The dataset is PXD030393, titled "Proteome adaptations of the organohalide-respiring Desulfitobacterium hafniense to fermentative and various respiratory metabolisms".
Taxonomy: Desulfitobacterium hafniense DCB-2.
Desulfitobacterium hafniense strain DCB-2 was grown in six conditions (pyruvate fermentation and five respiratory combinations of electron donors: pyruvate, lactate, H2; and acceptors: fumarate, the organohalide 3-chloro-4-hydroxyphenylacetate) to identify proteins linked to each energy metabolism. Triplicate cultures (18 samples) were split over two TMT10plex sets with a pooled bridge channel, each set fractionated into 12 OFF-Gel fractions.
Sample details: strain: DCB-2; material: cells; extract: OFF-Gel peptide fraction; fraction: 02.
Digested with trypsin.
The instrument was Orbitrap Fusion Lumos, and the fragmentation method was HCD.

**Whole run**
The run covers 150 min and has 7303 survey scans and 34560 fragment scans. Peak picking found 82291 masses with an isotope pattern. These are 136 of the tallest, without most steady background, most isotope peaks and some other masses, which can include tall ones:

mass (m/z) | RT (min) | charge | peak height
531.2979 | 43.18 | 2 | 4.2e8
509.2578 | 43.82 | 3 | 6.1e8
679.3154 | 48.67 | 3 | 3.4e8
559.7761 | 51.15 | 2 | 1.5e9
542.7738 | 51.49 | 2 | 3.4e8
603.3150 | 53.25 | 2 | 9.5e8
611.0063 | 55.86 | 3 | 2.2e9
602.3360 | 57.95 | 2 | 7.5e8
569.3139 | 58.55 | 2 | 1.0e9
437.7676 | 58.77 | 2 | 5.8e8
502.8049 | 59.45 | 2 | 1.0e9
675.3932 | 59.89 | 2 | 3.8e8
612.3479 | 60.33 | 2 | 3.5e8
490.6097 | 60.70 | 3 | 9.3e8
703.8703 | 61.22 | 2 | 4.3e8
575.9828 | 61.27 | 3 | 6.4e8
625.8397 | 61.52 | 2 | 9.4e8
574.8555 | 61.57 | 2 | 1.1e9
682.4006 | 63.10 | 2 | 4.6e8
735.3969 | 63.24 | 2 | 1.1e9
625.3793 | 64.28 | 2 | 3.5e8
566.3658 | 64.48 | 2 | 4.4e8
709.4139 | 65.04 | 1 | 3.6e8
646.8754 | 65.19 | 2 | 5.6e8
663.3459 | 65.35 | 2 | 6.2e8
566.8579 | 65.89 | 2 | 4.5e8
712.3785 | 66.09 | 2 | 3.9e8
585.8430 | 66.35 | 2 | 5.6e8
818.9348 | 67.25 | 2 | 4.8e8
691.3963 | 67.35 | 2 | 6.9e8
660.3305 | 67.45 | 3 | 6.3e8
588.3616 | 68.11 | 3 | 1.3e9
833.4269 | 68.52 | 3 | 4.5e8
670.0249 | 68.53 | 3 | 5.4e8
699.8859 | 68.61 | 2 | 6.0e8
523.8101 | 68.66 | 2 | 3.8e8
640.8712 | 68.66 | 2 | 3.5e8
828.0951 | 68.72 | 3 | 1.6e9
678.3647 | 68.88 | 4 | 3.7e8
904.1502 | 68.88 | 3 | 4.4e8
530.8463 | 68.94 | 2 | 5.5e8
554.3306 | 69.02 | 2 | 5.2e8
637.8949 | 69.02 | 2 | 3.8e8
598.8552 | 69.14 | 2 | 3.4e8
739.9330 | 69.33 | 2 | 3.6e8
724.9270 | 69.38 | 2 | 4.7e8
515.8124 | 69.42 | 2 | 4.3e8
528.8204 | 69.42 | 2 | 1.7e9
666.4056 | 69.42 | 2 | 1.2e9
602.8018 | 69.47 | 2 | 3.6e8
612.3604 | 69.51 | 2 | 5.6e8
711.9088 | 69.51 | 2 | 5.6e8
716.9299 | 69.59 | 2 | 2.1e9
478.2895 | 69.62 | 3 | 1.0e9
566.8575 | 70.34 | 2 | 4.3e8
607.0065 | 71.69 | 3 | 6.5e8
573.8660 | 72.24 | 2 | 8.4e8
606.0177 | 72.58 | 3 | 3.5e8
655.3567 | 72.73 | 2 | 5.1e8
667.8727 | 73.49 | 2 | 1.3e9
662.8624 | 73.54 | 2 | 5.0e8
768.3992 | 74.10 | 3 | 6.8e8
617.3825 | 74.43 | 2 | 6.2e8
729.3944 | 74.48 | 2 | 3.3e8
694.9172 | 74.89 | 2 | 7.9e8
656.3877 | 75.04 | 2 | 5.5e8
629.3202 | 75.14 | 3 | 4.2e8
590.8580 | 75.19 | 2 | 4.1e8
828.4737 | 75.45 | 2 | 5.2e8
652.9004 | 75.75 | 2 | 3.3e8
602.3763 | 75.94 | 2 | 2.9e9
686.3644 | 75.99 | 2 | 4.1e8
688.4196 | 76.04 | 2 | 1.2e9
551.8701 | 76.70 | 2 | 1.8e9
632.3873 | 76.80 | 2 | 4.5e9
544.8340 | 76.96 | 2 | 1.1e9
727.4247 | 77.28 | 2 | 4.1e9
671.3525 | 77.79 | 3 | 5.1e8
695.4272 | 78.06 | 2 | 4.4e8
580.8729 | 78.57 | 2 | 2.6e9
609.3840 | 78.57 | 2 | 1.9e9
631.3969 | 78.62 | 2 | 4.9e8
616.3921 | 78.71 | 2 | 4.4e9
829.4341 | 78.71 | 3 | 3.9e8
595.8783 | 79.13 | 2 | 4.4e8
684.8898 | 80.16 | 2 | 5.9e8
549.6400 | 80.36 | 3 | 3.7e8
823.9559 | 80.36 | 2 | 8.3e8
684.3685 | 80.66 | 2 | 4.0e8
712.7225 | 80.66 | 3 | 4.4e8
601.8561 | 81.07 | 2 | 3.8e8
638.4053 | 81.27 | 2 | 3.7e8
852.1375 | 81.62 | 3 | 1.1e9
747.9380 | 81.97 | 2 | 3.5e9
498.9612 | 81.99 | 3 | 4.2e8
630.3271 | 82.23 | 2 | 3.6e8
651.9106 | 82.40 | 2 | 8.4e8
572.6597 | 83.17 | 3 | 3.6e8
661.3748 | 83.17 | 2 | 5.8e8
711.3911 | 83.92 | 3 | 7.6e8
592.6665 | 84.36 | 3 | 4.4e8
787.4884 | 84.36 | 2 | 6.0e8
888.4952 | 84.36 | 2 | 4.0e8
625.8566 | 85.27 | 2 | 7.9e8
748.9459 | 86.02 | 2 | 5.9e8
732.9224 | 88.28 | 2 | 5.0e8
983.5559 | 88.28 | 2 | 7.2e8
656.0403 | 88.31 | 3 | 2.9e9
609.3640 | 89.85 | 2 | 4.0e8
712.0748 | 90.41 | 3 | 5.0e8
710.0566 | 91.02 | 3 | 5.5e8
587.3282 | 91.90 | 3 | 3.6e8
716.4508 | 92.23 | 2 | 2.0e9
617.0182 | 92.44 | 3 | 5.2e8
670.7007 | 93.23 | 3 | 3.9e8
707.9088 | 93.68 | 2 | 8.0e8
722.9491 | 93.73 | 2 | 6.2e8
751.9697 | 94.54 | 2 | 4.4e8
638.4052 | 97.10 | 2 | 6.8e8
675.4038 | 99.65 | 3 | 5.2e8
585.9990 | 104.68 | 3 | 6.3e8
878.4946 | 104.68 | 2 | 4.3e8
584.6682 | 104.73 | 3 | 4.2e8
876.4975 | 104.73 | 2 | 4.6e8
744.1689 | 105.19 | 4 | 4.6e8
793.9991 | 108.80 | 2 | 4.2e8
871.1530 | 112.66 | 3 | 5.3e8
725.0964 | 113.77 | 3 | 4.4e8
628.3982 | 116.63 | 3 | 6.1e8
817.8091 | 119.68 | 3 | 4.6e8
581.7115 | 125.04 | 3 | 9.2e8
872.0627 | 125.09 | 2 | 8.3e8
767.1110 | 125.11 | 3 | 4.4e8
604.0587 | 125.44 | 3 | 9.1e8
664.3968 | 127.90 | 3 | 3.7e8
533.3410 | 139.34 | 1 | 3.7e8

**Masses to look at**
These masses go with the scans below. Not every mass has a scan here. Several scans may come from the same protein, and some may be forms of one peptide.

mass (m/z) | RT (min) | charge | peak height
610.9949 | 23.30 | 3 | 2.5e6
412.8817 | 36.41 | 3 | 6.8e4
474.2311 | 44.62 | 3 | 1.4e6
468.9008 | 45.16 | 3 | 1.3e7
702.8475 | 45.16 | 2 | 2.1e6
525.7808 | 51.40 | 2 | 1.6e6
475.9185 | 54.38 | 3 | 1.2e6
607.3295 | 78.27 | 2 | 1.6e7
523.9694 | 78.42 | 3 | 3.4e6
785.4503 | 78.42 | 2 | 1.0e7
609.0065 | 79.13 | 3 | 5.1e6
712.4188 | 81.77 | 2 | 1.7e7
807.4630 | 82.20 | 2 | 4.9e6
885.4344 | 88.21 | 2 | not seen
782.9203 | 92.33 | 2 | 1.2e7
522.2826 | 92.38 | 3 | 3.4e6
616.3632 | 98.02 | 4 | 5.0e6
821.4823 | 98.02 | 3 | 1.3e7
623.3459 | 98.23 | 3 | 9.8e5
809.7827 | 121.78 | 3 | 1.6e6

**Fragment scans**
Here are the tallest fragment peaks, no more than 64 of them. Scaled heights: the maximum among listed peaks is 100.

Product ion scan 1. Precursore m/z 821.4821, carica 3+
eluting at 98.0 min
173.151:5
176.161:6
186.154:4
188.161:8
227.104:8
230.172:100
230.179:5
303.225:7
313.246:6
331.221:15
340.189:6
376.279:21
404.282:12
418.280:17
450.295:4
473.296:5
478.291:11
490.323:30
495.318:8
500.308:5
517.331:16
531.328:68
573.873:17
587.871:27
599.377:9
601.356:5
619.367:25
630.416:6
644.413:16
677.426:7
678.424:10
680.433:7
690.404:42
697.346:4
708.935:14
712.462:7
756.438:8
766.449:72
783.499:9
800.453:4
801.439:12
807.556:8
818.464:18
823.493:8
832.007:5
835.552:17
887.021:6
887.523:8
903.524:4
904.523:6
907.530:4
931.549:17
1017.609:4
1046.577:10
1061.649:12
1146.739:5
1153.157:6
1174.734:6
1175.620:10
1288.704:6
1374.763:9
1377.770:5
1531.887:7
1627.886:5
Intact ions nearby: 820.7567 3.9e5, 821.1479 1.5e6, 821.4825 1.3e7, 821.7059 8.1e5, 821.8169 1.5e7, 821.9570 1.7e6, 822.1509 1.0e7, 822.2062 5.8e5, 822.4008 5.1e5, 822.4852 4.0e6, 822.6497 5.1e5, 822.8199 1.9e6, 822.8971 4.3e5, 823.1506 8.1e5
Best hit: [+229.1629]-TFK[+229.1629]PEIIEDLQAENK[+229.1629]
Match probability: 0.99
Identified fragments:
y1	376.28
y2	490.32
y3	619.37
y4	690.40
y5	818.46
y6	931.55
y7	1046.58
y8	1175.62
y9	1288.70
y12	1627.89
b1	331.22
b2	478.29
b3	835.55
b3^2	418.28
b5	1061.65
b5^2	531.33
b6	1174.73
b6^2	587.87
b7^2	644.41
b8^2	708.94
b9	1531.89
b9^2	766.45
b11^2	887.02
y2-NH3	473.30
y3-H2O	601.36
y5-H2O	800.45
y5-NH3	801.44
a1	303.23
a2	450.30
a3	807.56
a6	1146.74
internal PE	227.10
internal PEI	340.19
internal PEIIED	697.35
cleaved tag	230.17
b11^2 isotope	887.52

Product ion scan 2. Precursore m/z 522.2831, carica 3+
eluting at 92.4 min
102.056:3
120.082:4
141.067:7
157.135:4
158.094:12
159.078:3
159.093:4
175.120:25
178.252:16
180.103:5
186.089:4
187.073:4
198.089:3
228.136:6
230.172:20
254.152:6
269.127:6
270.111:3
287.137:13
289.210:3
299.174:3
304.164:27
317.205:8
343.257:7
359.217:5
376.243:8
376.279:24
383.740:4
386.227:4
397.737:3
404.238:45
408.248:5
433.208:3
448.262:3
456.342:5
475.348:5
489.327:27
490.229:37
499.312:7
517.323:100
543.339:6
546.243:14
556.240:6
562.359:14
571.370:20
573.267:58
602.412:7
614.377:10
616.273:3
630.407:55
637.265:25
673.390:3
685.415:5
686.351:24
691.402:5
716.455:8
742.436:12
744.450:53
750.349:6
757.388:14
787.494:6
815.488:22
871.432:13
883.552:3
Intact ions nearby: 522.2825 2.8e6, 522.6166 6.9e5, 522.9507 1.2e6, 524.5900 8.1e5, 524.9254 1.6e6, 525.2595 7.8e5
Best hit: [+229.1629]-SSLLNALM[+15.9949]GEER
Match probability: 0.99
Identified fragments:
y1	175.12
y2	304.16
y3	433.21
y4	490.23
y5	637.27
y6	750.35
b1	317.21
b2	404.24
b3	517.32
b4	630.41
b5	744.45
b6	815.49
y1-NH3	158.09
y2-NH3	287.14
y5-CH4SO	573.27
y6-CH4SO	686.35
y7-CH4SO	757.39
y8-CH4SO	871.43
b2-H2O	386.23
b3-H2O	499.31
a1	289.21
a2	376.24
a3	489.33
a4	602.41
a5	716.46
a6	787.49
internal GE-CO	159.08
internal NA	186.09
internal GE	187.07
internal LN	228.14
internal LNA	299.17
E immonium	102.06
cleaved tag	230.17

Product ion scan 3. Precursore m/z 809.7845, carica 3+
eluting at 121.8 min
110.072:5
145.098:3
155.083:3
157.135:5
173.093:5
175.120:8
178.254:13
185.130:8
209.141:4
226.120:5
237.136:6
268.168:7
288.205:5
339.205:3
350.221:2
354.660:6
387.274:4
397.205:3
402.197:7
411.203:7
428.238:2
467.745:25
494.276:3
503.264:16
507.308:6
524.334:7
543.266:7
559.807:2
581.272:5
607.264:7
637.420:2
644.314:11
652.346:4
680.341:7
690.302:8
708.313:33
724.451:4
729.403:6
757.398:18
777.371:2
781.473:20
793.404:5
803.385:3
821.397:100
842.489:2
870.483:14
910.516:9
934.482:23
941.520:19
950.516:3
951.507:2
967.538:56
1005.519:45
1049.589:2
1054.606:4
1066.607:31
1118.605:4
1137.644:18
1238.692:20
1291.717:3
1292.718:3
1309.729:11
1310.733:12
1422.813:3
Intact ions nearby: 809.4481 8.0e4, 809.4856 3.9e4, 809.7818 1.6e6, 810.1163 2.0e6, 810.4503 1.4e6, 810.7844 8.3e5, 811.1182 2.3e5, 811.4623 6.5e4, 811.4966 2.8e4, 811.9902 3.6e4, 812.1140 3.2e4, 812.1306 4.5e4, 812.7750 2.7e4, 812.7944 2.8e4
Best hit: [+229.1629]-M[+15.9949]DDTIIALATAVGEGSIHVLR
Match probability: 0.99
Identified fragments:
y1	175.12
y2	288.21
y3	387.27
y4	524.33
y5	637.42
y6	724.45
y7	781.47
y8	910.52
y9	967.54
y10	1066.61
y11	1137.64
y12	1238.69
y13	1309.73
y14	1422.81
b3	607.26
b4	708.31
b5	821.40
b6	934.48
b7	1005.52
b8	1118.61
y4-NH3	507.31
y9-NH3	950.52
y10-NH3	1049.59
y13-H2O	1291.72
b2-CH4SO	428.24
b3-CH4SO	543.27
b4-CH4SO	644.31
b4-H2O	690.30
b5-CH4SO	757.40
b5-H2O	803.39
b6-CH4SO	870.48
b7-CH4SO	941.52
b8-CH4SO	1054.61
a5	793.40
internal AT-CO	145.10
internal AT-H2O	155.08
internal IA-CO	157.14
internal AT	173.09
internal IA	185.13
internal HV-CO	209.14
internal HV	237.14
internal IHV	350.22
H immonium	110.07
y13-H2O isotope	1292.72
y13 isotope	1310.73

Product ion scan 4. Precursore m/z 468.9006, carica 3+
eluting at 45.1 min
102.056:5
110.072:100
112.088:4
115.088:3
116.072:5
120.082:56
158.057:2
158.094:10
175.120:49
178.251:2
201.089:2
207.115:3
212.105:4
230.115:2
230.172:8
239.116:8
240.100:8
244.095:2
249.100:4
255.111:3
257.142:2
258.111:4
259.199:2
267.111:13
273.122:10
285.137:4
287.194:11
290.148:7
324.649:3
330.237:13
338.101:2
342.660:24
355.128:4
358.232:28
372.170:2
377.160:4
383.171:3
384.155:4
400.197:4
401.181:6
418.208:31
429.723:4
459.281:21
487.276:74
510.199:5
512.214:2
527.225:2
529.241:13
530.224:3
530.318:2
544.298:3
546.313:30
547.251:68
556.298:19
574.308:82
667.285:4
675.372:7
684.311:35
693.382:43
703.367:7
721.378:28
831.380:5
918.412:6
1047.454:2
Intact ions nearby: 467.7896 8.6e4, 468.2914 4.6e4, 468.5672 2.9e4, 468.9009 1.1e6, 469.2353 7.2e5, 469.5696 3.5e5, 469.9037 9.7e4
Best hit: [+229.1629]-GAESFHEQDR
Match probability: 0.99
Identified fragments:
y1	175.12
y2	290.15
y3	418.21
y4	547.25
y5	684.31
y5^2	342.66
y6	831.38
y7	918.41
y8	1047.45
b1	287.19
b2	358.23
b3	487.28
b4	574.31
b5	721.38
b6^2	429.72
y1-NH3	158.09
y2-NH3	273.12
y3-H2O	400.20
y3-NH3	401.18
y4-H2O	529.24
y4-NH3	530.22
y5-NH3	667.29
b4-H2O	556.30
b5-H2O	703.37
a1	259.20
a2	330.24
a3	459.28
a4	546.31
a5	693.38
internal AE	201.09
internal EQ-CO	230.12
internal HE-CO	239.12
internal EQ-H2O	240.10
internal QD	244.10
internal HE-H2O	249.10
internal FH-CO	257.14
internal EQ	258.11
internal HE	267.11
internal FH	285.14
internal SFH	372.17
internal HEQD	510.20
E immonium	102.06
H immonium	110.07
R-NH3 immonium	112.09
F immonium	120.08
cleaved tag	230.17

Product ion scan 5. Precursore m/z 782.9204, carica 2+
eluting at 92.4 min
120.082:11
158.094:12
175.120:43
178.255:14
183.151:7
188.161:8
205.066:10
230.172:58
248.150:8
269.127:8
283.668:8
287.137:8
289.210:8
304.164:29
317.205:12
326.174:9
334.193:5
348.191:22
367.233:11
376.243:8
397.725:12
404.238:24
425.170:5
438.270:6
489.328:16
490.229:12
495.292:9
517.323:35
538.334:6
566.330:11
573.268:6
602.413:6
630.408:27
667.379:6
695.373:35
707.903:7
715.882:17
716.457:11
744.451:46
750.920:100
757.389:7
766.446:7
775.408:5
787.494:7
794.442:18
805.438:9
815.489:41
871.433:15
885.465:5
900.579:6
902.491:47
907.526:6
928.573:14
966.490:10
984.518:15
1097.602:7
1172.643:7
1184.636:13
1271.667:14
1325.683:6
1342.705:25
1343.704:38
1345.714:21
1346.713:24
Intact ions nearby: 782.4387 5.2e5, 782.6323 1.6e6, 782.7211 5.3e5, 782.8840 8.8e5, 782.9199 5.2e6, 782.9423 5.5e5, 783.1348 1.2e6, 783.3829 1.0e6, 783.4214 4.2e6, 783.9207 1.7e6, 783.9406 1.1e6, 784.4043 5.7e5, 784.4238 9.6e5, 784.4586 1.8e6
The same neutral mass as scan 2, at another charge and at about the same time. The peaks in common include that scan's b2, b3, b4, b5, b6, y1, y2 and y4.
Best hit: [+229.1629]-SSLLNALM[+15.9949]GEER
Match probability: 0.99
Identified fragments:
y1	175.12
y2	304.16
y4	490.23
b1	317.21
b2	404.24
b3	517.32
b4	630.41
b5	744.45
b6	815.49
b7	928.57
y1-NH3	158.09
y2-NH3	287.14
y5-CH4SO	573.27
y7-CH4SO	757.39
y8-CH4SO	871.43
y9-CH4SO	984.52
y10-CH4SO	1097.60
y11-CH4SO	1184.64
a1	289.21
a2	376.24
a3	489.33
a4	602.41
a5	716.46
a6	787.49
a7	900.58
prec-CH4SO^2	750.92
cleaved tag	230.17

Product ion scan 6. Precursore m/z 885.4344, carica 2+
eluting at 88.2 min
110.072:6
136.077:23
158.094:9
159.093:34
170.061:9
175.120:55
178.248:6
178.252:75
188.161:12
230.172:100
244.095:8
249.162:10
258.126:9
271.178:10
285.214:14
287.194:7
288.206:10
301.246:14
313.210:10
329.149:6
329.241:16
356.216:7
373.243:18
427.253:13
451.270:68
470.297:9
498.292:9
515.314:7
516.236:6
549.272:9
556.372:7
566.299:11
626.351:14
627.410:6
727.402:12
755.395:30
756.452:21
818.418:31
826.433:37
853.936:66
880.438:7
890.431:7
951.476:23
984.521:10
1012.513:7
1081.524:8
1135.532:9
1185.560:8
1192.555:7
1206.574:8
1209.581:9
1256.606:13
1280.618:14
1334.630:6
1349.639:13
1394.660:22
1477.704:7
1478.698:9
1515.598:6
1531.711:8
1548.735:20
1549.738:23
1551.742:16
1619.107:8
Best hit: [+229.1629]-M[+15.9949]NAQEAWQDYLR
Match probability: 0.99
Identified fragments:
y1	175.12
y2	288.21
y3	451.27
y4	566.30
y6	880.44
y7	951.48
b6	890.43
y1-NH3	158.09
y2-NH3	271.18
y4-NH3	549.27
b2-CH4SO	427.25
b3-CH4SO	498.29
b4-CH4SO	626.35
b5-CH4SO	755.40
b6-CH4SO	826.43
b7-CH4SO	1012.51
internal AQE	329.15
Y immonium	136.08
W immonium	159.09
cleaved tag	230.17

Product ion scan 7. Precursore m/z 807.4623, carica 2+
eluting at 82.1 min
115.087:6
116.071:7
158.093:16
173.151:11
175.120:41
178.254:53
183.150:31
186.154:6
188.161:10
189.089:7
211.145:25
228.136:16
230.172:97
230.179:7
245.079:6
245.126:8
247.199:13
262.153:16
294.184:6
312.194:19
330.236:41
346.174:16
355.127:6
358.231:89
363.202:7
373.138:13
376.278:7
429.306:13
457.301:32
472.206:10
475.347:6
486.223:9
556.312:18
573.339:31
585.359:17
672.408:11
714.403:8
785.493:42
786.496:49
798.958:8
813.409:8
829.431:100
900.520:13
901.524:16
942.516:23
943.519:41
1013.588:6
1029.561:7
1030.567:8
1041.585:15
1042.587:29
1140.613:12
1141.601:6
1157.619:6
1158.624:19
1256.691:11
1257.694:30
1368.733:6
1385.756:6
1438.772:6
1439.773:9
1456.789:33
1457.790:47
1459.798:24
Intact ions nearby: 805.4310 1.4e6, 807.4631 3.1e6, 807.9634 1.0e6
Best hit: [+229.1629]-QVQEDIVPLTSR
Match probability: 0.99
Identified fragments:
y1	175.12
y2	262.15
y3	363.20
y5	573.34
y6	672.41
y7	785.49
y8	900.52
y9	1029.56
y10	1157.62
y11	1256.69
b1	358.23
b2	457.30
b3	585.36
b4	714.40
b5	829.43
b6	942.52
b7	1041.59
y1-NH3	158.09
y2-NH3	245.13
y3-NH3	346.17
y5-NH3	556.31
a1	330.24
a2	429.31
a7	1013.59
internal PL-CO	183.15
internal TS	189.09
internal PL	211.15
internal VQ	228.14
internal ED	245.08
internal PLT-H2O	294.18
internal PLT	312.19
internal QED-H2O	355.13
internal QED	373.14
internal VQED	472.21
internal QEDI	486.22
cleaved tag	230.17
y9 isotope	1030.57

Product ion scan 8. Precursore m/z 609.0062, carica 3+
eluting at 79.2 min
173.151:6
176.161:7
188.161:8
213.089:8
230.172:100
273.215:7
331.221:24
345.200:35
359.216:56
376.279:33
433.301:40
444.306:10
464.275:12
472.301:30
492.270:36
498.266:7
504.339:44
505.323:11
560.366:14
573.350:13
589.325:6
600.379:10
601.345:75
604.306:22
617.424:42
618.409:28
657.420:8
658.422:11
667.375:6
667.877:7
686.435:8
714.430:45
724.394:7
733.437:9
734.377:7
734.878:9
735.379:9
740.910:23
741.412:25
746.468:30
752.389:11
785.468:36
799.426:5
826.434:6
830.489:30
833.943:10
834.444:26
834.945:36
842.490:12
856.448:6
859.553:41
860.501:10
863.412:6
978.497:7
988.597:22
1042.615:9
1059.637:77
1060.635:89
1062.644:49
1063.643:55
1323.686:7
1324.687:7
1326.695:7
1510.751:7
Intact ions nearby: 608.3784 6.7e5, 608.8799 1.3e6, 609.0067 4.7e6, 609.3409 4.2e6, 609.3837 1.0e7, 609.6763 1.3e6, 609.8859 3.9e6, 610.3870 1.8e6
Best hit: [+229.1629]-DFPYSRPDLEK[+229.1629]
Match probability: 0.99
Identified fragments:
y1	376.28
y2	505.32
y3	618.41
y4	733.44
y5	830.49
y9^2	667.38
y10^2	740.91
b1	345.20
b2	492.27
b3	589.33
b4	752.39
b6^2	498.27
b8^2	604.31
b4-H2O	734.38
b6-NH3	978.50
a2	464.28
a4	724.39
cleaved tag	230.17
y9^2 isotope	667.88
y10^2 isotope	741.41

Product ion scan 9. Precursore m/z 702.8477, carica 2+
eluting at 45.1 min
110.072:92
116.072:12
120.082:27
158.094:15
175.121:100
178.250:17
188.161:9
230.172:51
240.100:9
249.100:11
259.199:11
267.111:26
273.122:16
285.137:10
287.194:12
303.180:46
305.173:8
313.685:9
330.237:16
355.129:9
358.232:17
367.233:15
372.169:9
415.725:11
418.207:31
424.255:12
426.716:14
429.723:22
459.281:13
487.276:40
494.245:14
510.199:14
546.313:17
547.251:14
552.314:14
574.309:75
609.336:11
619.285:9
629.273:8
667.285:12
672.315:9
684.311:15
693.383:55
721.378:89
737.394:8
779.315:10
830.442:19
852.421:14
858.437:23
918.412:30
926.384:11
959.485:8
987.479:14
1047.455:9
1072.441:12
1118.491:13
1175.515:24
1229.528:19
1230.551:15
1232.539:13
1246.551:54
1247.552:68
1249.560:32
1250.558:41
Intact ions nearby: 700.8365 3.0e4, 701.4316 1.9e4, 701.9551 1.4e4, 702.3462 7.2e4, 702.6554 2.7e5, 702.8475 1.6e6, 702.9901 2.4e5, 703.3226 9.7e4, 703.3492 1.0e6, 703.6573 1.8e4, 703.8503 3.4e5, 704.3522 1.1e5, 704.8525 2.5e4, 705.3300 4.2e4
The same neutral mass as scan 4, in a different charge state and at about the same time. Shared peaks include scan 4's b5, b6^2, y1, y3, y4, y5, y7 and y8.
Best hit: [+229.1629]-GAESFHEQDR
Match probability: 0.99
Identified fragments:
y1	175.12
y3	418.21
y4	547.25
y5	684.31
y7	918.41
y8	1047.46
y9	1118.49
b1	287.19
b2	358.23
b3	487.28
b4	574.31
b5	721.38
b6	858.44
b6^2	429.72
b7	987.48
b7^2	494.25
y1-NH3	158.09
y2-NH3	273.12
y5-NH3	667.29
a1	259.20
a2	330.24
a3	459.28
a4	546.31
a5	693.38
a6	830.44
a7	959.49
internal HE-H2O	249.10
internal HE	267.11
internal FH	285.14
internal SFH	372.17
internal HEQD	510.20
H immonium	110.07
F immonium	120.08
cleaved tag	230.17

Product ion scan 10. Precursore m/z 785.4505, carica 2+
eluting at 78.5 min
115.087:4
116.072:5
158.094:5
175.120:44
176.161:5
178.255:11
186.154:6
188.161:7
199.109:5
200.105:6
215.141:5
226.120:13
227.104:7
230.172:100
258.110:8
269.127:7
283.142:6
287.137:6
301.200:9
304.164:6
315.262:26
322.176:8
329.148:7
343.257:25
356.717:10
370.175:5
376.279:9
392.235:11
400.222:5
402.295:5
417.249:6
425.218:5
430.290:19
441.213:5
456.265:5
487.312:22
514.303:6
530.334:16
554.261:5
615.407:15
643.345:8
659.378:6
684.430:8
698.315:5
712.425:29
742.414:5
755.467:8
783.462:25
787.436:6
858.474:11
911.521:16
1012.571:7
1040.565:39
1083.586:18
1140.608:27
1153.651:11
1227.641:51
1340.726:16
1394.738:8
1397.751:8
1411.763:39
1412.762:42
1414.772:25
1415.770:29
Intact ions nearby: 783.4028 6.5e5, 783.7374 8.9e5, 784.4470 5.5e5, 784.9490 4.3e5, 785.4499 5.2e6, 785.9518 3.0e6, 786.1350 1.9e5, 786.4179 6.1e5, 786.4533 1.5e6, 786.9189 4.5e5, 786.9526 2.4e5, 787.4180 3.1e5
Best hit: [+229.1629]-LSGPQAQEIIER
Match probability: 0.99
Identified fragments:
y1	175.12
y2	304.16
y3	417.25
y4	530.33
y5	659.38
y6	787.44
y7	858.47
y9	1083.59
y10	1140.61
y11	1227.64
b1	343.26
b2	430.29
b3	487.31
b5	712.43
b6	783.46
b7	911.52
b8	1040.57
b9	1153.65
y1-NH3	158.09
y2-NH3	287.14
y3-NH3	400.22
a1	315.26
a2	402.30
a5	684.43
a6	755.47
a8	1012.57
internal QA	200.11
internal PQ	226.12
internal QE	258.11
internal GPQ	283.14
internal AQE	329.15
internal SGPQ	370.18
internal PQAQ	425.22
internal PQAQE	554.26
cleaved tag	230.17

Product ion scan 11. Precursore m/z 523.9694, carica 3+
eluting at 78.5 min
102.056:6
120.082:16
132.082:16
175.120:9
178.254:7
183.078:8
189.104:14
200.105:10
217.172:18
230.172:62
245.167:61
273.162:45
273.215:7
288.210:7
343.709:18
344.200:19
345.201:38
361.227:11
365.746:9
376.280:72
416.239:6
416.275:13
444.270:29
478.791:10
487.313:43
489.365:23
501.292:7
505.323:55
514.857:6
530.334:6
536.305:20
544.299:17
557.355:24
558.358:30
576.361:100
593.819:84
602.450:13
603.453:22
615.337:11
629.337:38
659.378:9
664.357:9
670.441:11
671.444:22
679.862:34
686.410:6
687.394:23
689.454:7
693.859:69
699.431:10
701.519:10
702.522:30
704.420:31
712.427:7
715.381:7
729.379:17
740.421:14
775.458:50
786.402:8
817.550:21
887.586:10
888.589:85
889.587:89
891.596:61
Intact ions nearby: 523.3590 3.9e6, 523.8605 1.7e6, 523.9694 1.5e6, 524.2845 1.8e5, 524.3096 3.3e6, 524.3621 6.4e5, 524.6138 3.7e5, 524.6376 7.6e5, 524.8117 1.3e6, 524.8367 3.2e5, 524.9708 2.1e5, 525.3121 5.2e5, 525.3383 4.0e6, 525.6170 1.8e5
Same neutral mass as scan 10, at another charge and at about the same time. Shared peaks include that scan's b3, b5, y1, y4 and y5.
Best hit: [+229.1629]-LSGPQAQEIIER
Match probability: 0.90
Identified fragments:
y1	175.12
y4	530.33
y5	659.38
b3	487.31
b5	712.43
E immonium	102.06
cleaved tag	230.17

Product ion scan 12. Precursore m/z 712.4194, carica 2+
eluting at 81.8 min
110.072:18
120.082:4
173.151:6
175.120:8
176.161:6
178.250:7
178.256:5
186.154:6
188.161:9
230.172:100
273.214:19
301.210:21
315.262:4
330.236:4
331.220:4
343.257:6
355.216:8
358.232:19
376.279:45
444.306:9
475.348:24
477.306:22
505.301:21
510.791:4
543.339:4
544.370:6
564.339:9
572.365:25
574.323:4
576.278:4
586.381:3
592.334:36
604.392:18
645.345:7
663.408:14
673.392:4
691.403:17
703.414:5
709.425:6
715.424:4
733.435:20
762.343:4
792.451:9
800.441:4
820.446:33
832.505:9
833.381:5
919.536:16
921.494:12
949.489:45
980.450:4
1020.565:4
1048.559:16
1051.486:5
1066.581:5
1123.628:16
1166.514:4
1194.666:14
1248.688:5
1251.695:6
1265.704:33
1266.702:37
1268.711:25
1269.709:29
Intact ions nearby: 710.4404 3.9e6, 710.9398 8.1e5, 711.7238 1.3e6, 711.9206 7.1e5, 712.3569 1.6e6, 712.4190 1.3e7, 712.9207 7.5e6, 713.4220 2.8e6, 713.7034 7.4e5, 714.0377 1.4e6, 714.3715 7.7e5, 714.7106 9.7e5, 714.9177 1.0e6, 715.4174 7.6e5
Best hit: [+229.1629]-LAEAGEFTK[+229.1629]
Match probability: 0.90
Identified fragments:
y1	376.28
b1	343.26
b3	543.34
b6	800.44
b8	1048.56
y5-H2O	792.45
a1	315.26
a8	1020.57
prec-H2O^2	703.41
F immonium	120.08
cleaved tag	230.17

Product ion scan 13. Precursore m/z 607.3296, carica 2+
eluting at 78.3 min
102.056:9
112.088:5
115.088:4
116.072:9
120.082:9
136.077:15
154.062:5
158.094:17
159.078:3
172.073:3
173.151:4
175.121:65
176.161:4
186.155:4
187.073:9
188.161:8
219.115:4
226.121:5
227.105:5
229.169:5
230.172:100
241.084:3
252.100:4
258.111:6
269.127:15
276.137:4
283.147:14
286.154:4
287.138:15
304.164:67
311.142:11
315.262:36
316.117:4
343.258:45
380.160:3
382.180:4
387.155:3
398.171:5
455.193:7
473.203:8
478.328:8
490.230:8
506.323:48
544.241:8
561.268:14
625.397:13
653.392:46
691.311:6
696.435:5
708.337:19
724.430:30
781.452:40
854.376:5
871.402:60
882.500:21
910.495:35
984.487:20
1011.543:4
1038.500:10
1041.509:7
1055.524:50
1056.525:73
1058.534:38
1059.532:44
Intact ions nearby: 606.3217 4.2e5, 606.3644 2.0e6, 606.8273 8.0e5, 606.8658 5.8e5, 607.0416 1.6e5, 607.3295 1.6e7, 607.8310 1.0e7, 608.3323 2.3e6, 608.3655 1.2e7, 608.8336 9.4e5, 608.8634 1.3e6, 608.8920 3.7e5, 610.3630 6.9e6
Best hit: [+229.1629]-IYFAGEER
Match probability: 0.99
Identified fragments:
y1	175.12
y2	304.16
y4	490.23
y5	561.27
y6	708.34
y7	871.40
b1	343.26
b2	506.32
b3	653.39
b4	724.43
b5	781.45
b6	910.50
y1-NH3	158.09
y2-H2O	286.15
y2-NH3	287.14
y4-NH3	473.20
y5-NH3	544.24
y6-NH3	691.31
y7-NH3	854.38
a1	315.26
a2	478.33
a3	625.40
a4	696.44
a6	882.50
internal GE-CO	159.08
internal GE	187.07
internal FA	219.12
internal AGE	258.11
internal FAG	276.14
internal YF-CO	283.15
internal YF	311.14
internal GEE	316.12
internal YFA	382.18
internal AGEE	387.16
E immonium	102.06
R-NH3 immonium	112.09
F immonium	120.08
Y immonium	136.08
cleaved tag	230.17

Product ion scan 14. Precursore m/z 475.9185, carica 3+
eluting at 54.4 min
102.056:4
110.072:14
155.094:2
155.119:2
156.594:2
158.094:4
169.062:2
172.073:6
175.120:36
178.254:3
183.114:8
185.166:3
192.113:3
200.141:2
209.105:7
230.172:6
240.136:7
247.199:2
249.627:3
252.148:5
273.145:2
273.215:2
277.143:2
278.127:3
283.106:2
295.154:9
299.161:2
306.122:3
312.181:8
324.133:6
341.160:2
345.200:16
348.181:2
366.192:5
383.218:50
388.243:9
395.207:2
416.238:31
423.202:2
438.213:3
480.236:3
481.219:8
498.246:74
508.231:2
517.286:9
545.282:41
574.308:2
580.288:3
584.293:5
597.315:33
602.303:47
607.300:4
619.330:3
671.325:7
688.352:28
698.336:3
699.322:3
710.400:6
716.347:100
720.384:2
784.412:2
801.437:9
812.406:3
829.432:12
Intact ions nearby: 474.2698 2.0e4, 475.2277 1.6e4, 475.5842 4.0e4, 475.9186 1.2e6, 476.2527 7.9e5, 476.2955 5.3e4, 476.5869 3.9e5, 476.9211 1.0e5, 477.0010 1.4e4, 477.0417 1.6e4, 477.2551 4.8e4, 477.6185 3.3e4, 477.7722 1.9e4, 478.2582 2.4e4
Best hit: [+229.1629]-DAEGNLVDAHR
Match probability: 0.99
Identified fragments:
y1	175.12
y2	312.18
y2^2	156.59
y3	383.22
y3^2	192.11
y4	498.25
y4^2	249.63
y5	597.32
y5^2	299.16
y6	710.40
b1	345.20
b2	416.24
b3	545.28
b4	602.30
b5	716.35
b6	829.43
y1-NH3	158.09
y2-NH3	295.15
y3-NH3	366.19
y4-H2O	480.24
y4-NH3	481.22
y5-NH3	580.29
b4-H2O	584.29
b5-H2O	698.34
b5-NH3	699.32
b6-NH3	812.41
a2	388.24
a3	517.29
a4	574.31
a5	688.35
a6	801.44
internal GN	172.07
internal AH	209.11
internal DAH	324.13
internal VDAH	423.20
E immonium	102.06
H immonium	110.07
cleaved tag	230.17

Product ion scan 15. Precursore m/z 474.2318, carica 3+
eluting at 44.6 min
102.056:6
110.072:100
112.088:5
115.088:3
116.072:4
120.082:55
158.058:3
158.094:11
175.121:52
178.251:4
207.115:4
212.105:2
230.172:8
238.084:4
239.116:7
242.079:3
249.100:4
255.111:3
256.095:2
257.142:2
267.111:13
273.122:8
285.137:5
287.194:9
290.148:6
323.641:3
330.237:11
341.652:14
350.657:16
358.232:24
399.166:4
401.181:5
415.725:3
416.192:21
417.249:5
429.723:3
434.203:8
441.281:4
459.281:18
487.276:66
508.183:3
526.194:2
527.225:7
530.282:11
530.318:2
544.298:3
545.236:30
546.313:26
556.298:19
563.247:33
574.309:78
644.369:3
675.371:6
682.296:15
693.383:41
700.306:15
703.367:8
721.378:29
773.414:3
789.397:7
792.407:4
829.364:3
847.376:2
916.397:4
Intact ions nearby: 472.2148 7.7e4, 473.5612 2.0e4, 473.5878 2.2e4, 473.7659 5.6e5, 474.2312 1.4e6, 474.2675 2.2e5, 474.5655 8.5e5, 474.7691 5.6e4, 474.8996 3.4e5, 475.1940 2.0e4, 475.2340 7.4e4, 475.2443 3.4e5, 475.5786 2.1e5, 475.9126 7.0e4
Best hit: none found

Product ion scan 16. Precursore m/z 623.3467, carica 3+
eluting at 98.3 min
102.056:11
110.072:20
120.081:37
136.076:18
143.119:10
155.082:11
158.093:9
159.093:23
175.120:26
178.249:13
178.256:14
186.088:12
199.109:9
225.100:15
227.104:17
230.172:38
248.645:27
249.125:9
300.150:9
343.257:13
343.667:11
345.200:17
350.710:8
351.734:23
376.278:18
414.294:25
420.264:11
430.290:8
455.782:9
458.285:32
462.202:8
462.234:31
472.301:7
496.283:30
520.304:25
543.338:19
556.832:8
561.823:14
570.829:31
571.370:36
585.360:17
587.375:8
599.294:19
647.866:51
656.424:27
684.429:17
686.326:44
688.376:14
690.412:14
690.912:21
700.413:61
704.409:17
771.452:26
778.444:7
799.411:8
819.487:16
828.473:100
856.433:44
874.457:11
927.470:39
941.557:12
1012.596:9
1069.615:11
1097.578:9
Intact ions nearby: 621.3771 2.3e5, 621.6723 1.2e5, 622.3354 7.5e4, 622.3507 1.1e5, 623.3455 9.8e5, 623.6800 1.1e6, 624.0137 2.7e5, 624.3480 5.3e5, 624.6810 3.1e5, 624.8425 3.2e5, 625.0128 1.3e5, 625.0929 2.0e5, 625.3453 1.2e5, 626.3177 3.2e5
Best hit: [+229.1629]-DLLEAGLAGLSHSAER
Match probability: 0.99
Identified fragments:
y1	175.12
y4	462.23
y5	599.29
y5^2	300.15
y6	686.33
y6^2	343.67
y7	799.41
y8	856.43
y9	927.47
y11	1097.58
b1	345.20
b2	458.29
b3	571.37
b4	700.41
b5	771.45
b6	828.47
b7	941.56
b8	1012.60
b9	1069.62
y1-NH3	158.09
a2	430.29
internal SH	225.10
E immonium	102.06
H immonium	110.07
cleaved tag	230.17

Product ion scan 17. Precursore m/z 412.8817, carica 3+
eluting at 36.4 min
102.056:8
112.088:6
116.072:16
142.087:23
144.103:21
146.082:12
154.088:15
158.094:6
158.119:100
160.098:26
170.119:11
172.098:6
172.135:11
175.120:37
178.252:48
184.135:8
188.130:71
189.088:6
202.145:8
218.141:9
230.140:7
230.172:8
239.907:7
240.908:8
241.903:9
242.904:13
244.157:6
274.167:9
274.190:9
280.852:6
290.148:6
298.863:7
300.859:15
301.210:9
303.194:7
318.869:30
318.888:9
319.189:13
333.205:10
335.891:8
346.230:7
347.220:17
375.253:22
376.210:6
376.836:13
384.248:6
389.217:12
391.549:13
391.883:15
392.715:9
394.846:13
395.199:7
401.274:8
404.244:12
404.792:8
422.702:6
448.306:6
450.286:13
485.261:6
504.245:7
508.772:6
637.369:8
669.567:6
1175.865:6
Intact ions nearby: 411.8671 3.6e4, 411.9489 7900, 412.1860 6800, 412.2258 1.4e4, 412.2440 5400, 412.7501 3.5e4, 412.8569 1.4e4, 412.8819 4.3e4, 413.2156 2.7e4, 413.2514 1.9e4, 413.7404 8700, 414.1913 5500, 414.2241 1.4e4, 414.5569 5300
Best hit: [+229.1629]-AM[+15.9949]REDVDR
Match probability: 0.90
Identified fragments:
y1	175.12
y2	290.15
y3	389.22
y4	504.25
y6^2	395.20
b1	301.21
y1-NH3	158.09
b2-CH4SO	384.25
prec-CH4SO^3	391.55
E immonium	102.06
R-NH3 immonium	112.09
cleaved tag	230.17
prec-CH4SO^3 isotope	391.88

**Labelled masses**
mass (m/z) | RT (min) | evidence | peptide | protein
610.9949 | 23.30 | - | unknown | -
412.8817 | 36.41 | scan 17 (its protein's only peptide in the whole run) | [+229.1629]-AM[+15.9949]REDVDR | 2-isopropylmalate synthase (B8FRV4) (rests on one peptide)
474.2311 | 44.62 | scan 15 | unknown | -
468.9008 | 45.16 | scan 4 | [+229.1629]-GAESFHEQDR | Oligoendopeptidase, M3 family (B8FYP3)
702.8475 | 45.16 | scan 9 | [+229.1629]-GAESFHEQDR | Oligoendopeptidase, M3 family (B8FYP3)
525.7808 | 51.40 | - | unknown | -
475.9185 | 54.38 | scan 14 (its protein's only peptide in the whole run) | [+229.1629]-DAEGNLVDAHR | Collagen triple helix repeat protein (B8FX64) (rests on one peptide)
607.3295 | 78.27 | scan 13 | [+229.1629]-IYFAGEER | Oligoendopeptidase, M3 family (B8FYP3)
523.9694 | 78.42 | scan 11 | [+229.1629]-LSGPQAQEIIER | mnmE
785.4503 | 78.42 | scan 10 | [+229.1629]-LSGPQAQEIIER | mnmE
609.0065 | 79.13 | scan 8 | [+229.1629]-DFPYSRPDLEK[+229.1629] | Oligoendopeptidase, M3 family (B8FYP3)
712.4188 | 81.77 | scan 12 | [+229.1629]-LAEAGEFTK[+229.1629] | mnmE
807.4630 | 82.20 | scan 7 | [+229.1629]-QVQEDIVPLTSR | Oligoendopeptidase, M3 family (B8FYP3)
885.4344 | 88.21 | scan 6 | [+229.1629]-M[+15.9949]NAQEAWQDYLR | Oligoendopeptidase, M3 family (B8FYP3)
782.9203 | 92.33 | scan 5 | [+229.1629]-SSLLNALM[+15.9949]GEER | mnmE
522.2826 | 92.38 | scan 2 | [+229.1629]-SSLLNALM[+15.9949]GEER | mnmE
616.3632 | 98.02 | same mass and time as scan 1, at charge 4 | [+229.1629]-TFK[+229.1629]PEIIEDLQAENK[+229.1629] | Oligoendopeptidase, M3 family (B8FYP3)
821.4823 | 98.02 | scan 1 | [+229.1629]-TFK[+229.1629]PEIIEDLQAENK[+229.1629] | Oligoendopeptidase, M3 family (B8FYP3)
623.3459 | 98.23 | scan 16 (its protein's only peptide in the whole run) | [+229.1629]-DLLEAGLAGLSHSAER | rnmV (rests on one peptide)
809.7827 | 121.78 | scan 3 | [+229.1629]-M[+15.9949]DDTIIALATAVGEGSIHVLR | mnmE

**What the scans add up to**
- Scans 1, 4, 6, 7, 8, 9 and 13: 6 peptides of Oligoendopeptidase, M3 family (Dhaf_2943, B8FYP3). These scans cover residues 5-15, 29-38, 122-136, 150-157, 239-250 and 506-517 of its 564 residues.
- Scans 2, 3, 5, 10, 11 and 12: 4 peptides of tRNA modification GTPase MnmE (mnmE, Q24M98). These scans cover residues 1-33, 108-116 and 233-244 of its 459 residues.